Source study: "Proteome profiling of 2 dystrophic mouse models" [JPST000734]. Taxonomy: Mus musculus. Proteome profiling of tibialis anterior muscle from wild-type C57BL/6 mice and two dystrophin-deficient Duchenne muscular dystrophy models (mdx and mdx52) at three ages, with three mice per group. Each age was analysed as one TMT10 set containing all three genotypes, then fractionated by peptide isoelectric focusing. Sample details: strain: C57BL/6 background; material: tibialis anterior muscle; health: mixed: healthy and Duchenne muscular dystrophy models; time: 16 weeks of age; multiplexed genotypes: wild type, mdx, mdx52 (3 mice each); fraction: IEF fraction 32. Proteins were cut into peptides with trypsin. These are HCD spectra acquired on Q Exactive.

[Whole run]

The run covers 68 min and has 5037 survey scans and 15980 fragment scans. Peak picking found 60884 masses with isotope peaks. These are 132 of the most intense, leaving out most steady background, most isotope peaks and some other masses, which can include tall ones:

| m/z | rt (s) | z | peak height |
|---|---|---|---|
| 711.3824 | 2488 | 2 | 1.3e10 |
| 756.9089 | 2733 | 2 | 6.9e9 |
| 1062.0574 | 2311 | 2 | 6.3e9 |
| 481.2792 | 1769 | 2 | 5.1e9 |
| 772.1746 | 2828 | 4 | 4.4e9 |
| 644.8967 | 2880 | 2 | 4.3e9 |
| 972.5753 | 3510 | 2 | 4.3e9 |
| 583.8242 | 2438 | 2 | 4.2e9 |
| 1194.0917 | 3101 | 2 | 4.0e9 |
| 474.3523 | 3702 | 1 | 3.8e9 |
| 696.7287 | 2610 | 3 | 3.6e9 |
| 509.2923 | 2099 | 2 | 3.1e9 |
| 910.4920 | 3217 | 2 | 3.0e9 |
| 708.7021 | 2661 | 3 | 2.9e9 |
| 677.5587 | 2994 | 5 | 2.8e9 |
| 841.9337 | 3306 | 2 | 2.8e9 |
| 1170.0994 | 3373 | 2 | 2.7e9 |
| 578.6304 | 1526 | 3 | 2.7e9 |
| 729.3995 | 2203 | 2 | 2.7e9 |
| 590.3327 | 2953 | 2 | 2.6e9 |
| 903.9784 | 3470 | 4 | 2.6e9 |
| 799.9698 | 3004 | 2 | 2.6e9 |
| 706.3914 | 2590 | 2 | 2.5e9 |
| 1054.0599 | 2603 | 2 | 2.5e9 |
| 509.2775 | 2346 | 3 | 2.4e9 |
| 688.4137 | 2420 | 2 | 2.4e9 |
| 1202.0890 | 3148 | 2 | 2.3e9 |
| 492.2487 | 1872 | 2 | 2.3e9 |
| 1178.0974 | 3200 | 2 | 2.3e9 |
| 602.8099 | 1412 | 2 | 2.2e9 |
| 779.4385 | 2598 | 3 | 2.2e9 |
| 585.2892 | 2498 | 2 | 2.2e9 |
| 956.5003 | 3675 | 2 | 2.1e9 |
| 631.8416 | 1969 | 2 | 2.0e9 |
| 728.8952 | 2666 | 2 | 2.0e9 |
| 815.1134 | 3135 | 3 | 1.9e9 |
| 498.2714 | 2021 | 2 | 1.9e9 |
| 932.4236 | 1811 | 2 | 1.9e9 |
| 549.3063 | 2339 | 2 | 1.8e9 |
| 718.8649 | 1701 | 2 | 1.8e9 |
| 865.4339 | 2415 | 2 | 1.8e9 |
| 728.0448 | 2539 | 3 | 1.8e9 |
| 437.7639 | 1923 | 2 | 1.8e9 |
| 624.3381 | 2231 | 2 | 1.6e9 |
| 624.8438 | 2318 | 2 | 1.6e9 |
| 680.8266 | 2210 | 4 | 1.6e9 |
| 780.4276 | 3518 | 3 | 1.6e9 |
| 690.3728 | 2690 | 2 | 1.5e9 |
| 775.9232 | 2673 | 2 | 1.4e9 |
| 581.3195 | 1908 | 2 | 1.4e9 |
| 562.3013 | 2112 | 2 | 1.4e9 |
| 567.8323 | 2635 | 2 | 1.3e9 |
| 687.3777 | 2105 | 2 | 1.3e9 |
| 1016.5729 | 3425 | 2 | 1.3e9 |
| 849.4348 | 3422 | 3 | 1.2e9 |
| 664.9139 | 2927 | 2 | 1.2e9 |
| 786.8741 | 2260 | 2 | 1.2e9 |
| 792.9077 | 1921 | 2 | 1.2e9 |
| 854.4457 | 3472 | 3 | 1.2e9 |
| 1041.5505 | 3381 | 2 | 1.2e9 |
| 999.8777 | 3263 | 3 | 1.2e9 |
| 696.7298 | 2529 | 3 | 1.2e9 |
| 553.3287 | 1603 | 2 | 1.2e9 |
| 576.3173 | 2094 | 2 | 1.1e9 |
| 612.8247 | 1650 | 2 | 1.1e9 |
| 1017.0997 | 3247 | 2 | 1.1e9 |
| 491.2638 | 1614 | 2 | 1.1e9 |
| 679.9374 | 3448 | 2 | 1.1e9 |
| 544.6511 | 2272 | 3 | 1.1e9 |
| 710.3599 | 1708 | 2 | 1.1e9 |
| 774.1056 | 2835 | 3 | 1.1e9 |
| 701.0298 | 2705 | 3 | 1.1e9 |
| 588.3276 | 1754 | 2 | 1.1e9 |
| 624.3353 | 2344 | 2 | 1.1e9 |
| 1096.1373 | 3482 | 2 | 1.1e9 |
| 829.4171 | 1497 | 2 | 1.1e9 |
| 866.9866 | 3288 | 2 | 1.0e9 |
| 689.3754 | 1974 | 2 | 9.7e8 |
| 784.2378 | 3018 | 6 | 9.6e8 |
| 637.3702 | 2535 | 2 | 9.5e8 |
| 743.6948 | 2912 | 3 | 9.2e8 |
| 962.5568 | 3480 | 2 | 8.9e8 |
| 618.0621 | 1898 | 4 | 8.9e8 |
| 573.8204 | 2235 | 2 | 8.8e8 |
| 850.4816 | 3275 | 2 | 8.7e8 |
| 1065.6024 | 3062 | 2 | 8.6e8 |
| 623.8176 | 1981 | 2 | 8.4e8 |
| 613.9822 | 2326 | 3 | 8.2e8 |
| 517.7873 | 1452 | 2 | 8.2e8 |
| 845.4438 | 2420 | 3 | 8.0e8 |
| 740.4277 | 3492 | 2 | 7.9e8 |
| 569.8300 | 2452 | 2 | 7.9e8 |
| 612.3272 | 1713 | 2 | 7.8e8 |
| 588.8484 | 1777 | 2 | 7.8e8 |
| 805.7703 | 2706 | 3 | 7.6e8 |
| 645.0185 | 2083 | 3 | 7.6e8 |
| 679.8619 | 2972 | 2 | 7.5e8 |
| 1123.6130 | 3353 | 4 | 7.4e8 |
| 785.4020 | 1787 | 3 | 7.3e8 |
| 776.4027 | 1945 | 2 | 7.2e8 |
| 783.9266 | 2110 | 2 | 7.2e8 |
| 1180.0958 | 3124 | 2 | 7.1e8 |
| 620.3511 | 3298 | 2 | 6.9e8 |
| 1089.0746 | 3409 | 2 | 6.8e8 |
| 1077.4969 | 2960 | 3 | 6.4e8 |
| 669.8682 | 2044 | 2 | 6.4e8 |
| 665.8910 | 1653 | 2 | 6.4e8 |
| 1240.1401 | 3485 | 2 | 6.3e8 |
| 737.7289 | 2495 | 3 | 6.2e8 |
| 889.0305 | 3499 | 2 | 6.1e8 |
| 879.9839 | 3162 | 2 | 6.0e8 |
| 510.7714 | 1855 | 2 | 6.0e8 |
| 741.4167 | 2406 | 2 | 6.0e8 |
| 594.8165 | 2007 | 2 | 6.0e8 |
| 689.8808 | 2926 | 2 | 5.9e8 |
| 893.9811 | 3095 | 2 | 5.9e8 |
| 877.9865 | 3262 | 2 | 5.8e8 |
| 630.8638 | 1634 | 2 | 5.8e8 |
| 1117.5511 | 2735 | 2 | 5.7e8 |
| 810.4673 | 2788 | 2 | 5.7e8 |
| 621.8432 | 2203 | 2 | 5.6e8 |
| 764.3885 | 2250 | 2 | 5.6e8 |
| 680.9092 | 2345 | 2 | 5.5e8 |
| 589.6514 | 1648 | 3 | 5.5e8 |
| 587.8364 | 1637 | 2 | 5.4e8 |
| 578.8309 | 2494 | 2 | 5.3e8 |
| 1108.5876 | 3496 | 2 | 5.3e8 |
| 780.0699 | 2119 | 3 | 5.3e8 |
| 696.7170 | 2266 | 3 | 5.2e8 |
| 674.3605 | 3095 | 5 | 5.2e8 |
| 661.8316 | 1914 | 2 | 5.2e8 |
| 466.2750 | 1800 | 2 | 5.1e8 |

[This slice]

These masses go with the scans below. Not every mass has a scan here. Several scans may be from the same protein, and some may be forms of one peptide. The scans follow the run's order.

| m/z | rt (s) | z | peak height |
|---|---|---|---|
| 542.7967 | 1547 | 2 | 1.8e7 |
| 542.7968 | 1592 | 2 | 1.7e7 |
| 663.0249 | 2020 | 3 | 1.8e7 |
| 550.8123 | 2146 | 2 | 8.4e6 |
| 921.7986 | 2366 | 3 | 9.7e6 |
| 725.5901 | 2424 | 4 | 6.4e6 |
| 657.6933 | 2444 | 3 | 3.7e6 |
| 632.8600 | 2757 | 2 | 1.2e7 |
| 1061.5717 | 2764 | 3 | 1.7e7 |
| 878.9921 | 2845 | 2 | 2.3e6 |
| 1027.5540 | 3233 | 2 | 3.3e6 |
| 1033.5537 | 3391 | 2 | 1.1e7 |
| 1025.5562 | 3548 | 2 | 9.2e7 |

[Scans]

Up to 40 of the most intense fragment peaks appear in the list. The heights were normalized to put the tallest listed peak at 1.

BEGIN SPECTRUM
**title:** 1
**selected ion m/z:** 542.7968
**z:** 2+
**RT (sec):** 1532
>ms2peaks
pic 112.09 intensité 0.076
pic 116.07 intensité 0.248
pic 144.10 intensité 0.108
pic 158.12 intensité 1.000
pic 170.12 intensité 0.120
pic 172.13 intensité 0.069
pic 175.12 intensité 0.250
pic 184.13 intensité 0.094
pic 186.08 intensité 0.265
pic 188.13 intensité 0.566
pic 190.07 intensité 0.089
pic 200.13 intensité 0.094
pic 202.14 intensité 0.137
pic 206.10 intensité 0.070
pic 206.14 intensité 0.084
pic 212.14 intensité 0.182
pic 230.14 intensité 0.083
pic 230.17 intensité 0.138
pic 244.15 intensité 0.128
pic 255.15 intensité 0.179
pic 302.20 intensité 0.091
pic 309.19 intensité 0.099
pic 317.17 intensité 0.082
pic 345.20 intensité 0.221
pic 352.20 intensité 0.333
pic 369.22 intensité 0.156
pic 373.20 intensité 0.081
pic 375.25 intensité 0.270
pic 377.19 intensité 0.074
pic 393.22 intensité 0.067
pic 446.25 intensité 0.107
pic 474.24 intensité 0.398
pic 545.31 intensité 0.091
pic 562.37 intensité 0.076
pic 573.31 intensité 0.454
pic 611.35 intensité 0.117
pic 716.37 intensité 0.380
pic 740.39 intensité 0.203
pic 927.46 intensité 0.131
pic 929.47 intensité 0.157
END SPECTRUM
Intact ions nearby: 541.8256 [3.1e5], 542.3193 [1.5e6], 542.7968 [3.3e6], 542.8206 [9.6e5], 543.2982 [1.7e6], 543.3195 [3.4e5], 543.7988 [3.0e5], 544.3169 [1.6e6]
Top hit: (tmt)-DEVE(me)PPR [good]
Protein: Titin (Ttn, A2ASS6)
Peak labels: 112.09 imm R-NH3 | 175.12 y1 | 230.17 cleaved tag | 255.15 y2-NH3 | 345.20 b1 | 352.20 y3-NH3 | 369.22 y3 | 446.25 a2 | 474.24 b2 | 545.31 a3 | 573.31 b3 | 611.35 y5 | 716.37 b4 | 740.39 y6

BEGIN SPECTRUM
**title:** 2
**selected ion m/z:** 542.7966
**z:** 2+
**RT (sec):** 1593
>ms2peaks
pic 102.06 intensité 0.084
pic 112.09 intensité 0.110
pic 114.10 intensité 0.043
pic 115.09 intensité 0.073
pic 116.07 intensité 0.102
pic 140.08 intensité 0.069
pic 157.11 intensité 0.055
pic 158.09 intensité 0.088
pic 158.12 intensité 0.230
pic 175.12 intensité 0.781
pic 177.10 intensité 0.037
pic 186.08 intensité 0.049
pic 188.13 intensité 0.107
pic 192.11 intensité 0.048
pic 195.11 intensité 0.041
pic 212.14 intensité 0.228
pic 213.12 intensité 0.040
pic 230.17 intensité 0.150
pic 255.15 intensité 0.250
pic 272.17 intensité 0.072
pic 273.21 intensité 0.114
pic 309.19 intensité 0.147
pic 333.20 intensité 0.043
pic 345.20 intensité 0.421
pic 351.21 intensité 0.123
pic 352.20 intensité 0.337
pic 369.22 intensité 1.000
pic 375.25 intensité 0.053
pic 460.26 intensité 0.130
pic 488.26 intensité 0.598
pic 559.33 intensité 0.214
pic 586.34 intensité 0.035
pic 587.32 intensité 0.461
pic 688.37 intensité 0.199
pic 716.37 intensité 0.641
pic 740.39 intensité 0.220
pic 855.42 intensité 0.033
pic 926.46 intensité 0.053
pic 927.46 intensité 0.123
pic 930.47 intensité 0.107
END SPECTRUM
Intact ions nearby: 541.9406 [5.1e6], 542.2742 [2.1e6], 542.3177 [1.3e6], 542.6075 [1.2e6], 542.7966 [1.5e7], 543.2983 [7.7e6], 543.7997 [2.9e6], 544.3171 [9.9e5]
The same precursor as scan 1. A modification may sit on another residue here, which would move the fragments between the two sites. Shared peaks include that scan's b1, b4, y1, y3 and y6.
Top hit: (tmt)-DE(me)VEPPR [good]
Protein: Titin (Ttn, A2ASS6)
Peak labels: 102.06 imm E | 112.09 imm R-NH3 | 157.11 y1-H2O | 158.09 y1-NH3 | 175.12 y1 | 195.11 int. PP | 230.17 cleaved tag | 255.15 y2-NH3 | 272.17 y2 | 345.20 b1 | 351.21 y3-H2O | 352.20 y3-NH3 | 369.22 y3 | 460.26 a2 | 488.26 b2 | 559.33 a3 | 587.32 b3 | 688.37 a4 | 716.37 b4 | 740.39 y6

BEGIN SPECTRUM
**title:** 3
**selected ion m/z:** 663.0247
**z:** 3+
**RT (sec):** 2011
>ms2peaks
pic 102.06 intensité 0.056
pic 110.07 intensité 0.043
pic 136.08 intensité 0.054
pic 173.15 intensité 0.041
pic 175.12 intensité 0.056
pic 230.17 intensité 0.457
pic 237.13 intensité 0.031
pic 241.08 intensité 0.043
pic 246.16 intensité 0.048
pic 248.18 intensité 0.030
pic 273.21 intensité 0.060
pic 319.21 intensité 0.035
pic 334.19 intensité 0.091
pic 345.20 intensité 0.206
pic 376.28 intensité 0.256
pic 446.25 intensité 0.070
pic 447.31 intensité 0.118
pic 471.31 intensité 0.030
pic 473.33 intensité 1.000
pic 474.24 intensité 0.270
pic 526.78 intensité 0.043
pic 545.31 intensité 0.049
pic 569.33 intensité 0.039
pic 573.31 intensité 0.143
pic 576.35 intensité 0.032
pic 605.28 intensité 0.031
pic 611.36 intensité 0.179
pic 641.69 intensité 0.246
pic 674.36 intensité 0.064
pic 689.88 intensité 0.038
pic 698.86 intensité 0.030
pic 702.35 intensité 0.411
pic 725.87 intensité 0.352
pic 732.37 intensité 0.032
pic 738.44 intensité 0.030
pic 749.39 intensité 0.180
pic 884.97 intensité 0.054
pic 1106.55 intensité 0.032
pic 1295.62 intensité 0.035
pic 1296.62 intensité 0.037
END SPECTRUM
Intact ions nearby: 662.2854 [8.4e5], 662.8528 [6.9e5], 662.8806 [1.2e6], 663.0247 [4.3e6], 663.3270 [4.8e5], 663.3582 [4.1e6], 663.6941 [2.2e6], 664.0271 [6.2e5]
Compared with scan 1, the neutral mass is about 902.47 Da heavier. Recurring here: that scan's b1, b2 and b3.
Top hit: (tmt)-DEVEPPRISM(ox)DPK(tmt) [firm]
Protein: Titin (Ttn, A2ASS6)
Peak labels: 102.06 imm E | 230.17 cleaved tag | 345.20 b1 | 376.28 y1 | 446.25 a2 | 473.33 y2 | 474.24 b2 | 526.78 b7^2 | 545.31 a3 | 573.31 b3 | 641.69 precursor-CH4SO^3 | 674.36 a4 | 702.35 b4

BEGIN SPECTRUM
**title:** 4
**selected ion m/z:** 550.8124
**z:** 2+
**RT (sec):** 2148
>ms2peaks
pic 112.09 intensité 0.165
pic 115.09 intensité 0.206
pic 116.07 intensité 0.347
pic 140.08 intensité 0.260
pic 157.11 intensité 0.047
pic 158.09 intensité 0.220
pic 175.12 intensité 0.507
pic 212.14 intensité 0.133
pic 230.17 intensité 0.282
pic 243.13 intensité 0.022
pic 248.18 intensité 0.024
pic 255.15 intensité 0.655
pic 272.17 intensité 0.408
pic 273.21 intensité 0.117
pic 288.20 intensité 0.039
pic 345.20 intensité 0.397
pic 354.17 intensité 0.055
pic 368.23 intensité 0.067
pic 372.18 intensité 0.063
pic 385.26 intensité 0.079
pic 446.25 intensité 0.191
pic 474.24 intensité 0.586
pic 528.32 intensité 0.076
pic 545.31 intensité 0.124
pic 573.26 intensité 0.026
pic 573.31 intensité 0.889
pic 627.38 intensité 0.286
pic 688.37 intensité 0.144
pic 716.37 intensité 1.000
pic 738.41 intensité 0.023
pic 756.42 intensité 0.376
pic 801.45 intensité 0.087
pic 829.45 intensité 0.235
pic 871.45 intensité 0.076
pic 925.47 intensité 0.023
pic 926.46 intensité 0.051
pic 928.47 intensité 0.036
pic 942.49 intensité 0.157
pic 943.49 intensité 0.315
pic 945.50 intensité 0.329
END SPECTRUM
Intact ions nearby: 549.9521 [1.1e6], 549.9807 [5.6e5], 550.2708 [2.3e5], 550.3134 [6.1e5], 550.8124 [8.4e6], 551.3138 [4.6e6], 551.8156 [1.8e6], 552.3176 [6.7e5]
Top hit: (tmt)-DEVE(me)LPR [good]
Protein: Titin (Ttn, A2ASS6)
Peak labels: 112.09 imm R-NH3 | 157.11 y1-H2O | 158.09 y1-NH3 | 175.12 y1 | 230.17 cleaved tag | 243.13 int. VE(me) | 255.15 y2-NH3 | 272.17 y2 | 345.20 b1 | 354.17 int. EVE(me)-H2O | 368.23 y3-NH3 | 372.18 int. EVE(me) | 385.26 y3 | 446.25 a2 | 474.24 b2 | 528.32 y4 | 545.31 a3 | 573.31 b3 | 627.38 y5 | 688.37 a4 | 716.37 b4 | 738.41 y6-H2O | 756.42 y6 | 801.45 a5 | 829.45 b5

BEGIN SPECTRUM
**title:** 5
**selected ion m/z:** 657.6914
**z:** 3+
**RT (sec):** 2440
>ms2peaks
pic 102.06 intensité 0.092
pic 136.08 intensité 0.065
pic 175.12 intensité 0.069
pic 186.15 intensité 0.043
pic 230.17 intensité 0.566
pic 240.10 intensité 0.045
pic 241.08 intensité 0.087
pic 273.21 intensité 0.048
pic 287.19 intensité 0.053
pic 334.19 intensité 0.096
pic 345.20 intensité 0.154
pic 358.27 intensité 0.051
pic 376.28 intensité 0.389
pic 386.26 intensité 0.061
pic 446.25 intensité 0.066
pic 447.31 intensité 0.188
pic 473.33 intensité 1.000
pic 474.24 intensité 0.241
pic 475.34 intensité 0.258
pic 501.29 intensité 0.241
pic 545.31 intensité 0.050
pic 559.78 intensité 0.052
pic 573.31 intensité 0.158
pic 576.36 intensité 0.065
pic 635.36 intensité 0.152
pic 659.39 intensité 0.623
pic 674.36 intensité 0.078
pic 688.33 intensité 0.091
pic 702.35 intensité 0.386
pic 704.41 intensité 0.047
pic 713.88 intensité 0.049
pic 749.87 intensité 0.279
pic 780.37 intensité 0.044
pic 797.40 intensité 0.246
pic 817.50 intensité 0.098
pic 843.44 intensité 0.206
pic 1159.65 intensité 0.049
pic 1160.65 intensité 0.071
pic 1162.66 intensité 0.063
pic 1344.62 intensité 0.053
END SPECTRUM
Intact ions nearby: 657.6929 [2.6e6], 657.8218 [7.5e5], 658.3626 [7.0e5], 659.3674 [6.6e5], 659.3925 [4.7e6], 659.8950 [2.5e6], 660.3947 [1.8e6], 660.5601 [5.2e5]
Compared with scan 3, this peptide measures about 16.00 Da lighter. Shared peaks include that scan's b1, b2, b3, b4, y1 and y2.
Top hit: (tmt)-DEVEPPRISMDPK(tmt) [firm]
Protein: Titin (Ttn, A2ASS6)
Peak labels: 102.06 imm E | 230.17 cleaved tag | 345.20 b1 | 358.27 y1-H2O | 376.28 y1 | 446.25 a2 | 473.33 y2 | 474.24 b2 | 545.31 a3 | 573.31 b3 | 635.36 y9^2 | 674.36 a4 | 702.35 b4 | 749.87 b11^2

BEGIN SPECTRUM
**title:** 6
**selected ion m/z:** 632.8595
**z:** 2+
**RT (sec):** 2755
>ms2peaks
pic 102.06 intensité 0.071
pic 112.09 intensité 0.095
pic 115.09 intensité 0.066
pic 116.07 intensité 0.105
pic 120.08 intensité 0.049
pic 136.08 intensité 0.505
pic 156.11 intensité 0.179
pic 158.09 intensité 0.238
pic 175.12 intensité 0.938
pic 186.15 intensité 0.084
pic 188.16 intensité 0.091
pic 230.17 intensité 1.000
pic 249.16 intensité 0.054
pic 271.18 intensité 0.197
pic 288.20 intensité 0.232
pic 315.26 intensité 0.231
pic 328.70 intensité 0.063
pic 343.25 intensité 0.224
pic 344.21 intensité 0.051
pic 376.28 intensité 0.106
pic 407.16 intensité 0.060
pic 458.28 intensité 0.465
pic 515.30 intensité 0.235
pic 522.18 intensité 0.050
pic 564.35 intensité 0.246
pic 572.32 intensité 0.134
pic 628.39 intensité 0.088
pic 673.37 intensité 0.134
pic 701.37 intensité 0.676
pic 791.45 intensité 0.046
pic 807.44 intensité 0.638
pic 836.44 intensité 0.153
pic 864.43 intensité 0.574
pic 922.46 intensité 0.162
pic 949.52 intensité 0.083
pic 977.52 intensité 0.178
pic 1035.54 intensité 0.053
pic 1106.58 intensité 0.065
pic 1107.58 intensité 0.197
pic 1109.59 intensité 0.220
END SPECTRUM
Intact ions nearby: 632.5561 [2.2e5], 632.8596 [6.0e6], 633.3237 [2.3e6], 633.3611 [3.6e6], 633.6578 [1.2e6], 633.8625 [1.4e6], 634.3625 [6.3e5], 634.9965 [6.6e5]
Top hit: (tmt)-IDGGQ(deam)YILR [firm]
Protein: Titin (Ttn, A2ASS6)
Peak labels: 112.09 imm R-NH3 | 136.08 imm Y | 158.09 y1-NH3 | 175.12 y1 | 230.17 cleaved tag | 271.18 y2-NH3 | 288.20 y2 | 315.26 a1 | 343.25 b1 | 407.16 int. GGQ(deam)Y | 458.28 b2 | 515.30 b3 | 564.35 y4 | 572.32 b4 | 673.37 a5 | 701.37 b5 | 807.44 y7 | 836.44 a6 | 864.43 b6 | 922.46 y8 | 949.52 a7 | 977.52 b7

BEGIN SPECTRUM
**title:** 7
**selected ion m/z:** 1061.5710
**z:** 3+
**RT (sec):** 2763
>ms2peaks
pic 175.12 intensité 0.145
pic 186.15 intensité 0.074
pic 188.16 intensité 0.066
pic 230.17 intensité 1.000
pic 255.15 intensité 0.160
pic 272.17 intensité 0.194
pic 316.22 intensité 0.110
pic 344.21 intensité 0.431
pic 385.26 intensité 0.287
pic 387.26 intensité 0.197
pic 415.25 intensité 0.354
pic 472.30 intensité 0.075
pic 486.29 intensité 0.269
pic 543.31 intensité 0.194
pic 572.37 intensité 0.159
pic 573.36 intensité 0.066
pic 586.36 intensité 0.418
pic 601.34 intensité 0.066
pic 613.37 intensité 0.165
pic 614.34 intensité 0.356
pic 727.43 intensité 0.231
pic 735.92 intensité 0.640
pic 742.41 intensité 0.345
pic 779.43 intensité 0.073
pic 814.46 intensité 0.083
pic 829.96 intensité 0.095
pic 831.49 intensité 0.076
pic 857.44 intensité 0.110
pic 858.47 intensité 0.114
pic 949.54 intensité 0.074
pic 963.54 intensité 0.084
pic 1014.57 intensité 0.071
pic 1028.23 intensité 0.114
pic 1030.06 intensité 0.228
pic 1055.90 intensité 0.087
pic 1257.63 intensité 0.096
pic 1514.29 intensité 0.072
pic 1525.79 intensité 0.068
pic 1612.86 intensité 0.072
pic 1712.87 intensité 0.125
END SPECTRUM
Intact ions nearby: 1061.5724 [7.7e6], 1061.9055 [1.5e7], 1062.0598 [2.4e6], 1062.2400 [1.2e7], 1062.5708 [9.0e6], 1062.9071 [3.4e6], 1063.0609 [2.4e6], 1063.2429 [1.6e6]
Relative to scan 4, this peptide measures about 2082.08 Da heavier. Shared peaks include scan 4's y1, y2 and y3.
Top hit: (tmt)-NAAGAISK(tmt)PSDSTGPITAK(succ)DEVELPR [good]
Protein: Titin (Ttn, A2ASS6)
Peak labels: 175.12 y1 | 230.17 cleaved tag | 255.15 y2-NH3 | 272.17 y2 | 316.22 a1 | 344.21 b1 | 385.26 y3 | 387.26 a2 | 415.25 b2 | 486.29 b3 | 543.31 b4 | 586.36 b8^2 | 613.37 y5 | 614.34 b5 | 727.43 b6 | 735.92 b11^2 | 742.41 y6 | 779.43 b12^2 | 814.46 b7 | 829.96 b13^2 | 857.44 y7 | 858.47 b14^2 | 963.54 b16^2 | 1055.90 precursor-NH3^3 | 1257.63 y10 | 1712.87 y15

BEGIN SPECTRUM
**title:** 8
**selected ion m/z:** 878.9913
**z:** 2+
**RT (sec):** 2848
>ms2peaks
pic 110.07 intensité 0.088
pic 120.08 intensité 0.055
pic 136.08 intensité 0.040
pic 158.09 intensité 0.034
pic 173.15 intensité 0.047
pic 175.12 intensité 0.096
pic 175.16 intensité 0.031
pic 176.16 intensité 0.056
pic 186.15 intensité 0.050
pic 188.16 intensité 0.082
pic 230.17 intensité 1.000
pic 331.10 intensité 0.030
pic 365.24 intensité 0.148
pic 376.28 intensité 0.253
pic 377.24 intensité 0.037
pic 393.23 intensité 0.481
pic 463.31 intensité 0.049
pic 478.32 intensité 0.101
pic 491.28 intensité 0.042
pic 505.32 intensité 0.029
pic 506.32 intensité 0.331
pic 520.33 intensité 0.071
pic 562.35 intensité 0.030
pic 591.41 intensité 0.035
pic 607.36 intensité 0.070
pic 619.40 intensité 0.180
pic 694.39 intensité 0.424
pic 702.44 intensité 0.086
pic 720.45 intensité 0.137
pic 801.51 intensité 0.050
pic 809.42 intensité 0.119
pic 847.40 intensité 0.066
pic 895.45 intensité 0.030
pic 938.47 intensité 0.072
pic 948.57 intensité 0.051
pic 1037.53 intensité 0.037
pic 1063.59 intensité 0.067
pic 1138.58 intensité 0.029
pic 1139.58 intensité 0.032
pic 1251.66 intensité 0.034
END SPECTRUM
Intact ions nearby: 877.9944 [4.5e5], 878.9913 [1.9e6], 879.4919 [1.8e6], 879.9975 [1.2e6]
Top hit: (tmt)-YILTVEN(deam)SSGSK(tmt) [firm]
Protein: Titin (Ttn, A2ASS6)
Peak labels: 136.08 imm Y | 230.17 cleaved tag | 365.24 a1 | 376.28 y1 | 393.23 b1 | 463.31 y2 | 478.32 a2 | 506.32 b2 | 520.33 y3 | 591.41 a3 | 607.36 y4 | 619.40 b3 | 694.39 y5 | 702.44 b4-H2O | 720.45 b4 | 801.51 b5-H2O | 809.42 y6 | 938.47 y7 | 948.57 b6 | 1037.53 y8 | 1063.59 b7 | 1138.58 y9 | 1139.58 y9 iso1 | 1251.66 y10

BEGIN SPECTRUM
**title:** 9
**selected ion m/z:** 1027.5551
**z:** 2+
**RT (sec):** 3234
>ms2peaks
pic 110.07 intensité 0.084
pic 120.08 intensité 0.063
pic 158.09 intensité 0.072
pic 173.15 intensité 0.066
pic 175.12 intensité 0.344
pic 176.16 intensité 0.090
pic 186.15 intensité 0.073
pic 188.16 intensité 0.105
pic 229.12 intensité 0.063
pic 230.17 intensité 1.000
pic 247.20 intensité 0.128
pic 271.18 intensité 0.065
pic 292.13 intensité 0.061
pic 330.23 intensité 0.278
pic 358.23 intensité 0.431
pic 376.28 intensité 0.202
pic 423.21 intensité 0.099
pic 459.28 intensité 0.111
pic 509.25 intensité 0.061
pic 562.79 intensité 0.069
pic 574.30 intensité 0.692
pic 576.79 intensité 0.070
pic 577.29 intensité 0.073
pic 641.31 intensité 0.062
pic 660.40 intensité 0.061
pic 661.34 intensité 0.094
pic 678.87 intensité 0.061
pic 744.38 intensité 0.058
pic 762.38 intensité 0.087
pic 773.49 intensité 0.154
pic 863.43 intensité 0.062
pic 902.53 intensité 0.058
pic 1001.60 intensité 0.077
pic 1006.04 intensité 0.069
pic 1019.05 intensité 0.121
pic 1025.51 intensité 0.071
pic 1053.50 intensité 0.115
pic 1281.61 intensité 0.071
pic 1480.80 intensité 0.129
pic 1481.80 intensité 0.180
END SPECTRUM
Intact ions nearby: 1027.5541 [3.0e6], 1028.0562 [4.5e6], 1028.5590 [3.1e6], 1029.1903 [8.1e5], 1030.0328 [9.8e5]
Top hit: (tmt)-QTDSTTW(kyn)VELATTVIR [good]
Protein: Titin (Ttn, A2ASS6)
Peak labels: 158.09 y1-NH3 | 175.12 y1 | 229.12 int. VE | 230.17 cleaved tag | 271.18 y2-NH3 | 292.13 int. TW(kyn) | 330.23 a1 | 358.23 b1 | 459.28 b2 | 574.30 b3 | 660.40 y6 | 661.34 b4 | 744.38 b5-H2O | 762.38 b5 | 773.49 y7 | 863.43 b6 | 902.53 y8 | 1001.60 y9 | 1019.05 precursor-NH3^2 | 1025.51 a7 | 1053.50 b7 | 1281.61 b9 | 1480.80 y13 | 1481.80 y13 iso1

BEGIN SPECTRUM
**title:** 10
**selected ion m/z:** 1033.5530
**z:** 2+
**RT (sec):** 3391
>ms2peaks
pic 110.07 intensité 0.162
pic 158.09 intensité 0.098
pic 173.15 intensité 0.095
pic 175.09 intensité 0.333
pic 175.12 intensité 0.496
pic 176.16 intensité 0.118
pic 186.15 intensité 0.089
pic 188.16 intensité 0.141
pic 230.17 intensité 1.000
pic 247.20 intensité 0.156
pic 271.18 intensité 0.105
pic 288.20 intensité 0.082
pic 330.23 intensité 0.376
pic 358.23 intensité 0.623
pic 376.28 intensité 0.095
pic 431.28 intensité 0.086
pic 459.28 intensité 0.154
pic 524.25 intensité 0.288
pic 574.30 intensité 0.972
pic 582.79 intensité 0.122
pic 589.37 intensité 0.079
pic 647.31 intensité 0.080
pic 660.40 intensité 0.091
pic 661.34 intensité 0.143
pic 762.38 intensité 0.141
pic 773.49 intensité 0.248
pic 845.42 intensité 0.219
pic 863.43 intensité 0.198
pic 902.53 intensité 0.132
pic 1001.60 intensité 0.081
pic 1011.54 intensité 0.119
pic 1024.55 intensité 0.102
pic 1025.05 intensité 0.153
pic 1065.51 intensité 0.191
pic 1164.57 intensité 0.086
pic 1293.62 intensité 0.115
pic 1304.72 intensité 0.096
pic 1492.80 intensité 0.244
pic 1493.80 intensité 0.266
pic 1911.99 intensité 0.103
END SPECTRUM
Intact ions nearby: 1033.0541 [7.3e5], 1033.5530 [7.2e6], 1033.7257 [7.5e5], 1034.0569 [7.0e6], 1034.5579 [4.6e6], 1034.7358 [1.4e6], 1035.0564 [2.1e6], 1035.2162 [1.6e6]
Against scan 9, the neutral mass is about 12.00 Da heavier. The peaks in common include scan 9's b4, b5, b6, y1, y6, y7, y8 and y9. Shifted by that mass: scan 9's b7 to 1065.51, b9 to 1293.62, y13 to 1492.80.
Top hit: (tmt)-QTDSTTW(ox)VELATTVIR [good]
Protein: Titin (Ttn, A2ASS6)
Peak labels: 158.09 y1-NH3 | 175.12 y1 | 230.17 cleaved tag | 271.18 y2-NH3 | 288.20 y2 | 330.23 a1 | 358.23 b1 | 431.28 a2 | 459.28 b2 | 574.30 b3 | 589.37 y5 | 660.40 y6 | 661.34 b4 | 762.38 b5 | 773.49 y7 | 845.42 b6-H2O | 863.43 b6 | 902.53 y8 | 1001.60 y9 | 1024.55 precursor-H2O^2 | 1025.05 precursor-NH3^2 | 1065.51 b7 | 1164.57 b8 | 1293.62 b9 | 1304.72 y11 | 1492.80 y13 | 1493.80 y13 iso1

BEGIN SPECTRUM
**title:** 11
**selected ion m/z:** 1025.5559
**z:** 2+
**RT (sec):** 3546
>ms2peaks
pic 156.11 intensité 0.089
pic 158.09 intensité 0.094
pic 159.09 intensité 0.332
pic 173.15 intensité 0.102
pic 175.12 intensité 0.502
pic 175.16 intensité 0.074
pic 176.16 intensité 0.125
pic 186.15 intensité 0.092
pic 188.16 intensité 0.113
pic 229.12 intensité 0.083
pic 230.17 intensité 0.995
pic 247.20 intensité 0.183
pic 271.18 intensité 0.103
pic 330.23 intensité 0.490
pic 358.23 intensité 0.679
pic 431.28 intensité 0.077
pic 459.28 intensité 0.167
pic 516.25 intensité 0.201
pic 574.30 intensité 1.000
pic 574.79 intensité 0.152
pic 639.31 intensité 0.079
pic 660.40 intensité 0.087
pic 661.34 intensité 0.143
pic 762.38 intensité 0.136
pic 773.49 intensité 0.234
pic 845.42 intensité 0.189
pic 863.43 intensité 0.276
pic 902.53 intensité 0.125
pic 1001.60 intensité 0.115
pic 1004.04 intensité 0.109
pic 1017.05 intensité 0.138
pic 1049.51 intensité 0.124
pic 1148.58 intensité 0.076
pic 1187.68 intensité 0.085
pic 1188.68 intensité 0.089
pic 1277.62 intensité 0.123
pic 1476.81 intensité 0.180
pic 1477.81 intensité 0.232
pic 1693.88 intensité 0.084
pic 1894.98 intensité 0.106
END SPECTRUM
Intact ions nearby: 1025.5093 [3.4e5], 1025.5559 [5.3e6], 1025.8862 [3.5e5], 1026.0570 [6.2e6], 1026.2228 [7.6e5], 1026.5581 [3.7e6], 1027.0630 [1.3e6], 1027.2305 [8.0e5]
Relative to scan 9, this peptide measures about 4.00 Da lighter. Recurring here: scan 9's b4, b5, b6, y1, y6, y7, y8 and y9. Shifted by that mass: scan 9's b7 to 1049.51, b9 to 1277.62, y13 to 1476.81.
Top hit: (tmt)-QTDSTTWVELATTVIR [firm]
Protein: Titin (Ttn, A2ASS6)
Peak labels: 158.09 y1-NH3 | 159.09 imm W | 175.12 y1 | 229.12 int. VE | 230.17 cleaved tag | 271.18 y2-NH3 | 330.23 a1 | 358.23 b1 | 431.28 a2 | 459.28 b2 | 574.30 b3 | 660.40 y6 | 661.34 b4 | 762.38 b5 | 773.49 y7 | 845.42 b6-H2O | 863.43 b6 | 902.53 y8 | 1001.60 y9 | 1017.05 precursor-NH3^2 | 1049.51 b7 | 1148.58 b8 | 1187.68 y10 | 1188.68 y10 iso1 | 1277.62 b9 | 1476.81 y13 | 1477.81 y13 iso1

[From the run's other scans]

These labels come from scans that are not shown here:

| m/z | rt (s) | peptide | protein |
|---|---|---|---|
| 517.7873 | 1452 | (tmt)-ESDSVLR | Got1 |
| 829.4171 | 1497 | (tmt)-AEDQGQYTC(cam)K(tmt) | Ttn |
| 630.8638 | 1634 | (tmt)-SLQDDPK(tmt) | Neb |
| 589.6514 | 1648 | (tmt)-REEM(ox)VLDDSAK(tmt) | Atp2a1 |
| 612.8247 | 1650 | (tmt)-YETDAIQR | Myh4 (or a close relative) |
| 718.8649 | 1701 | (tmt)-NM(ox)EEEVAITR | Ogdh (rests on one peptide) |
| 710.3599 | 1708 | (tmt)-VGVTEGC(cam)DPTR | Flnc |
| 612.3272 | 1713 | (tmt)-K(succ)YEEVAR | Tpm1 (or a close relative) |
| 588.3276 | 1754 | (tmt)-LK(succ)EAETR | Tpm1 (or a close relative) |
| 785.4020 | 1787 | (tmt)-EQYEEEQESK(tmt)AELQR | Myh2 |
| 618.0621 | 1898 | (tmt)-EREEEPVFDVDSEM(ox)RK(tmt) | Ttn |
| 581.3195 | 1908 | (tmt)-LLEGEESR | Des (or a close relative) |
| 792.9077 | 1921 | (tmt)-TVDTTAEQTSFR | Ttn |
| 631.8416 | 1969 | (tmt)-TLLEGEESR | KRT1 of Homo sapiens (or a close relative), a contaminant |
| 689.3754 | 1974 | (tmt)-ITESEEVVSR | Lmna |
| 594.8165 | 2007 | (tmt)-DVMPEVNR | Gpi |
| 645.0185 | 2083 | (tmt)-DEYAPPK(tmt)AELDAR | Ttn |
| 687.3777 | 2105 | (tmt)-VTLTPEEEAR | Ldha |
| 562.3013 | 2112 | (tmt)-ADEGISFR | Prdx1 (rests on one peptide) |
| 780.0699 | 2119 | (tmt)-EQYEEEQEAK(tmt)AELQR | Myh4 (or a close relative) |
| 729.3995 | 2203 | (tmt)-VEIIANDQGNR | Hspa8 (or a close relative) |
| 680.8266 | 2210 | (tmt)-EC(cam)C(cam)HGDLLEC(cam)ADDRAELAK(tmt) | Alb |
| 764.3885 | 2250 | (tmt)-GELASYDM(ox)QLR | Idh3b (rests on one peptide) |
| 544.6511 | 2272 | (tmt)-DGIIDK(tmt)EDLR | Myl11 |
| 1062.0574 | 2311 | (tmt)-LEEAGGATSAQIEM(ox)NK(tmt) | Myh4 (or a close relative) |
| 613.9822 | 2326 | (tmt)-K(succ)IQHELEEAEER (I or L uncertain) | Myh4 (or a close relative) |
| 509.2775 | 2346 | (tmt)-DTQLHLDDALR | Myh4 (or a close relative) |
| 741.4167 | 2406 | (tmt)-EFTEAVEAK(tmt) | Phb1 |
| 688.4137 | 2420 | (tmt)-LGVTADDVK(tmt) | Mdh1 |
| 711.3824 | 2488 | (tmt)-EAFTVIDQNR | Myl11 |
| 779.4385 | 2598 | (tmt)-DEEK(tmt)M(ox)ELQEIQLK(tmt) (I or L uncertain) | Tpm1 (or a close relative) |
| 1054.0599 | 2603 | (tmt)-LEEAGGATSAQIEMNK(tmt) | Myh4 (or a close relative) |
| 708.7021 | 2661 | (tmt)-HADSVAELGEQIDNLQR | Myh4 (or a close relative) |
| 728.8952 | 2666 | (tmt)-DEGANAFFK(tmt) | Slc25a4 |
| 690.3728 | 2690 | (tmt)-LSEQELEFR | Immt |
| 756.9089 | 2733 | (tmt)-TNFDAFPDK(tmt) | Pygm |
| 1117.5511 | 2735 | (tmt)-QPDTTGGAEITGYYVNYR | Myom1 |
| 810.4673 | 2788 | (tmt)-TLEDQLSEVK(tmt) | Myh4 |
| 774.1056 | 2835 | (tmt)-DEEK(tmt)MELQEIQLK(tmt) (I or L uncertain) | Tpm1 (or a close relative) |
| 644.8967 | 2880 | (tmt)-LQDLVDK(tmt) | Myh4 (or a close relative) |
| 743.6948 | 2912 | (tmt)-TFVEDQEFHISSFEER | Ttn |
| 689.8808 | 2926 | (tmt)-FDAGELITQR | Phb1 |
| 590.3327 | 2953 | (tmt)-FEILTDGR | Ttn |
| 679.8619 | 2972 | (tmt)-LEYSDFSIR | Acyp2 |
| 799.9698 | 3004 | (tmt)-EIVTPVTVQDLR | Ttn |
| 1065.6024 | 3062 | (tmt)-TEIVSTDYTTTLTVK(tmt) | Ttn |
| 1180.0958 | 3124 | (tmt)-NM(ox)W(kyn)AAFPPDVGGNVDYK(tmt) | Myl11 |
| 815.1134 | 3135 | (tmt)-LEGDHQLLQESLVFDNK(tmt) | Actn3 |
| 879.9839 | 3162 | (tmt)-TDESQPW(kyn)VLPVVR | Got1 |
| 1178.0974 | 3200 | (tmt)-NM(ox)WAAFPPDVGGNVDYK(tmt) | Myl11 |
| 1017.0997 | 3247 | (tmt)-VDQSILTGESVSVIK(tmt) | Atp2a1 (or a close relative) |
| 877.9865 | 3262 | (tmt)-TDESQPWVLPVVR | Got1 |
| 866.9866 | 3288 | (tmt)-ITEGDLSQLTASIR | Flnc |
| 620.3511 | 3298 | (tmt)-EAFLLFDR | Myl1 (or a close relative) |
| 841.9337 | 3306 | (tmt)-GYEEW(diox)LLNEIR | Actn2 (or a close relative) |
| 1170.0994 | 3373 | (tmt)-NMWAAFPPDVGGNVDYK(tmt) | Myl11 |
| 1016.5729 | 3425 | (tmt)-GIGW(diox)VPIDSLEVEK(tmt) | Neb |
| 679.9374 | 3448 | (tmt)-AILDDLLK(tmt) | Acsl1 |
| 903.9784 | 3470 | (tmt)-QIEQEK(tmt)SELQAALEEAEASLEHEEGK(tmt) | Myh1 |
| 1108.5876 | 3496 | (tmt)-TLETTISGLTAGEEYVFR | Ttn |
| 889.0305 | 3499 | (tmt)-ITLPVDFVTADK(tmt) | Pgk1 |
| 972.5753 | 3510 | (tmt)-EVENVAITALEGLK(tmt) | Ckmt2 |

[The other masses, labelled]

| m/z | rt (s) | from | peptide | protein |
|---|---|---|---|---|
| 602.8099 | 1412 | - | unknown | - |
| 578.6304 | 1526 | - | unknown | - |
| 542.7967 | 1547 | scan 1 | (tmt)-DEVE(me)PPR | Ttn |
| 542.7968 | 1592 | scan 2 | (tmt)-DE(me)VEPPR | Ttn |
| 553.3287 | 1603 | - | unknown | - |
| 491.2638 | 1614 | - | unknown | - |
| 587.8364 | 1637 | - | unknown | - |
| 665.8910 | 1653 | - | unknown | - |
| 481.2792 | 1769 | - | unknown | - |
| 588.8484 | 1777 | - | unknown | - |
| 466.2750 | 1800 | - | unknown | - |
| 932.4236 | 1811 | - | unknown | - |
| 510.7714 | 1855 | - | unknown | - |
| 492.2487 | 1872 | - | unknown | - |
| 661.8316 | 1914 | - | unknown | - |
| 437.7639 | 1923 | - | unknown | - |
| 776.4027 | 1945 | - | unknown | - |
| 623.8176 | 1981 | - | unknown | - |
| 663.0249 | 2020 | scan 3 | (tmt)-DEVEPPRISM(ox)DPK(tmt) | Ttn |
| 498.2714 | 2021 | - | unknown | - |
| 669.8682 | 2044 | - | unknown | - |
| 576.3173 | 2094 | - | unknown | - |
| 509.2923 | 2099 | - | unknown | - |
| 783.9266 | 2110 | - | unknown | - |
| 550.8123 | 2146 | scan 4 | (tmt)-DEVE(me)LPR | Ttn |
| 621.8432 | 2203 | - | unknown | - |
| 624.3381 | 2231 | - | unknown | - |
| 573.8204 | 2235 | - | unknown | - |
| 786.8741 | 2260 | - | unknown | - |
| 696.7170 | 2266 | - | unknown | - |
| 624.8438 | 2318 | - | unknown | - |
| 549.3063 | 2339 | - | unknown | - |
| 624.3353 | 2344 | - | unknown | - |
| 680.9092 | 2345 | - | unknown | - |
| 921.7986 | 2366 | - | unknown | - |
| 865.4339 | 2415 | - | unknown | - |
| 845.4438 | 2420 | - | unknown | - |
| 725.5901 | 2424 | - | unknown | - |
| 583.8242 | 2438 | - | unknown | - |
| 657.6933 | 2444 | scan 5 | (tmt)-DEVEPPRISMDPK(tmt) | Ttn |
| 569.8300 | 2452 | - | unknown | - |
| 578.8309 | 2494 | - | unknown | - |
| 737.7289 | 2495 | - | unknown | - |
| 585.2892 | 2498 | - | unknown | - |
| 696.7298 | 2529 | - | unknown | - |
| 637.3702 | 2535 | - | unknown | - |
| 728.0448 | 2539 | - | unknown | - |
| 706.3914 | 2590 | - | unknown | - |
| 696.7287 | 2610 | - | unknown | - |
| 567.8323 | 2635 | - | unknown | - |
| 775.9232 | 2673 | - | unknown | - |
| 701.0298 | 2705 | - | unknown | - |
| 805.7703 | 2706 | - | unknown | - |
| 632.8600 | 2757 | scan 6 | (tmt)-IDGGQ(deam)YILR | Ttn |
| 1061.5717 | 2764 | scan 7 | (tmt)-NAAGAISK(tmt)PSDSTGPITAK(succ)DEVELPR | Ttn |
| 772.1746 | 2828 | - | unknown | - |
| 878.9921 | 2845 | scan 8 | (tmt)-YILTVEN(deam)SSGSK(tmt) | Ttn |
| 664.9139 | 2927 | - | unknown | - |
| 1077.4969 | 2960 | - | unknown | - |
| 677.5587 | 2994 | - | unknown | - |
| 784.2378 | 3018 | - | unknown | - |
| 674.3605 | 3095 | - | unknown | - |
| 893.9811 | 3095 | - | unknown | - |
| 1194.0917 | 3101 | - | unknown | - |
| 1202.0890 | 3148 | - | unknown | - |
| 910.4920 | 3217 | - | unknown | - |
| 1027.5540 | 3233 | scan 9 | (tmt)-QTDSTTW(kyn)VELATTVIR | Ttn |
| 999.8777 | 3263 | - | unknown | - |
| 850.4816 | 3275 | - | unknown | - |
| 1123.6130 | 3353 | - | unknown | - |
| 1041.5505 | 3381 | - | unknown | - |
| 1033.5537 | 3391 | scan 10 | (tmt)-QTDSTTW(ox)VELATTVIR | Ttn |
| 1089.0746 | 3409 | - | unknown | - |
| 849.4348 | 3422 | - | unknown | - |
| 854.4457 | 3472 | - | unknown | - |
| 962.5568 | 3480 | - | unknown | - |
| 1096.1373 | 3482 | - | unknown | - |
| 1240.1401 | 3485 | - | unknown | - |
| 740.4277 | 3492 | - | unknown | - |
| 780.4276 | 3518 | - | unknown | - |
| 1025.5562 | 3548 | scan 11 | (tmt)-QTDSTTWVELATTVIR | Ttn |
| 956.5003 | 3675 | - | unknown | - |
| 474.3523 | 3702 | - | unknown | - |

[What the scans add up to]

- Scans 1, 2, 3, 4, 5, 6, 7, 8, 9, 10 and 11: 7 peptides of Titin (Ttn, A2ASS6). These scans cover residues 22989-23004, 23718-23729, 24325-24337, 25388-25413 and 25480-25488 of its 35213 residues.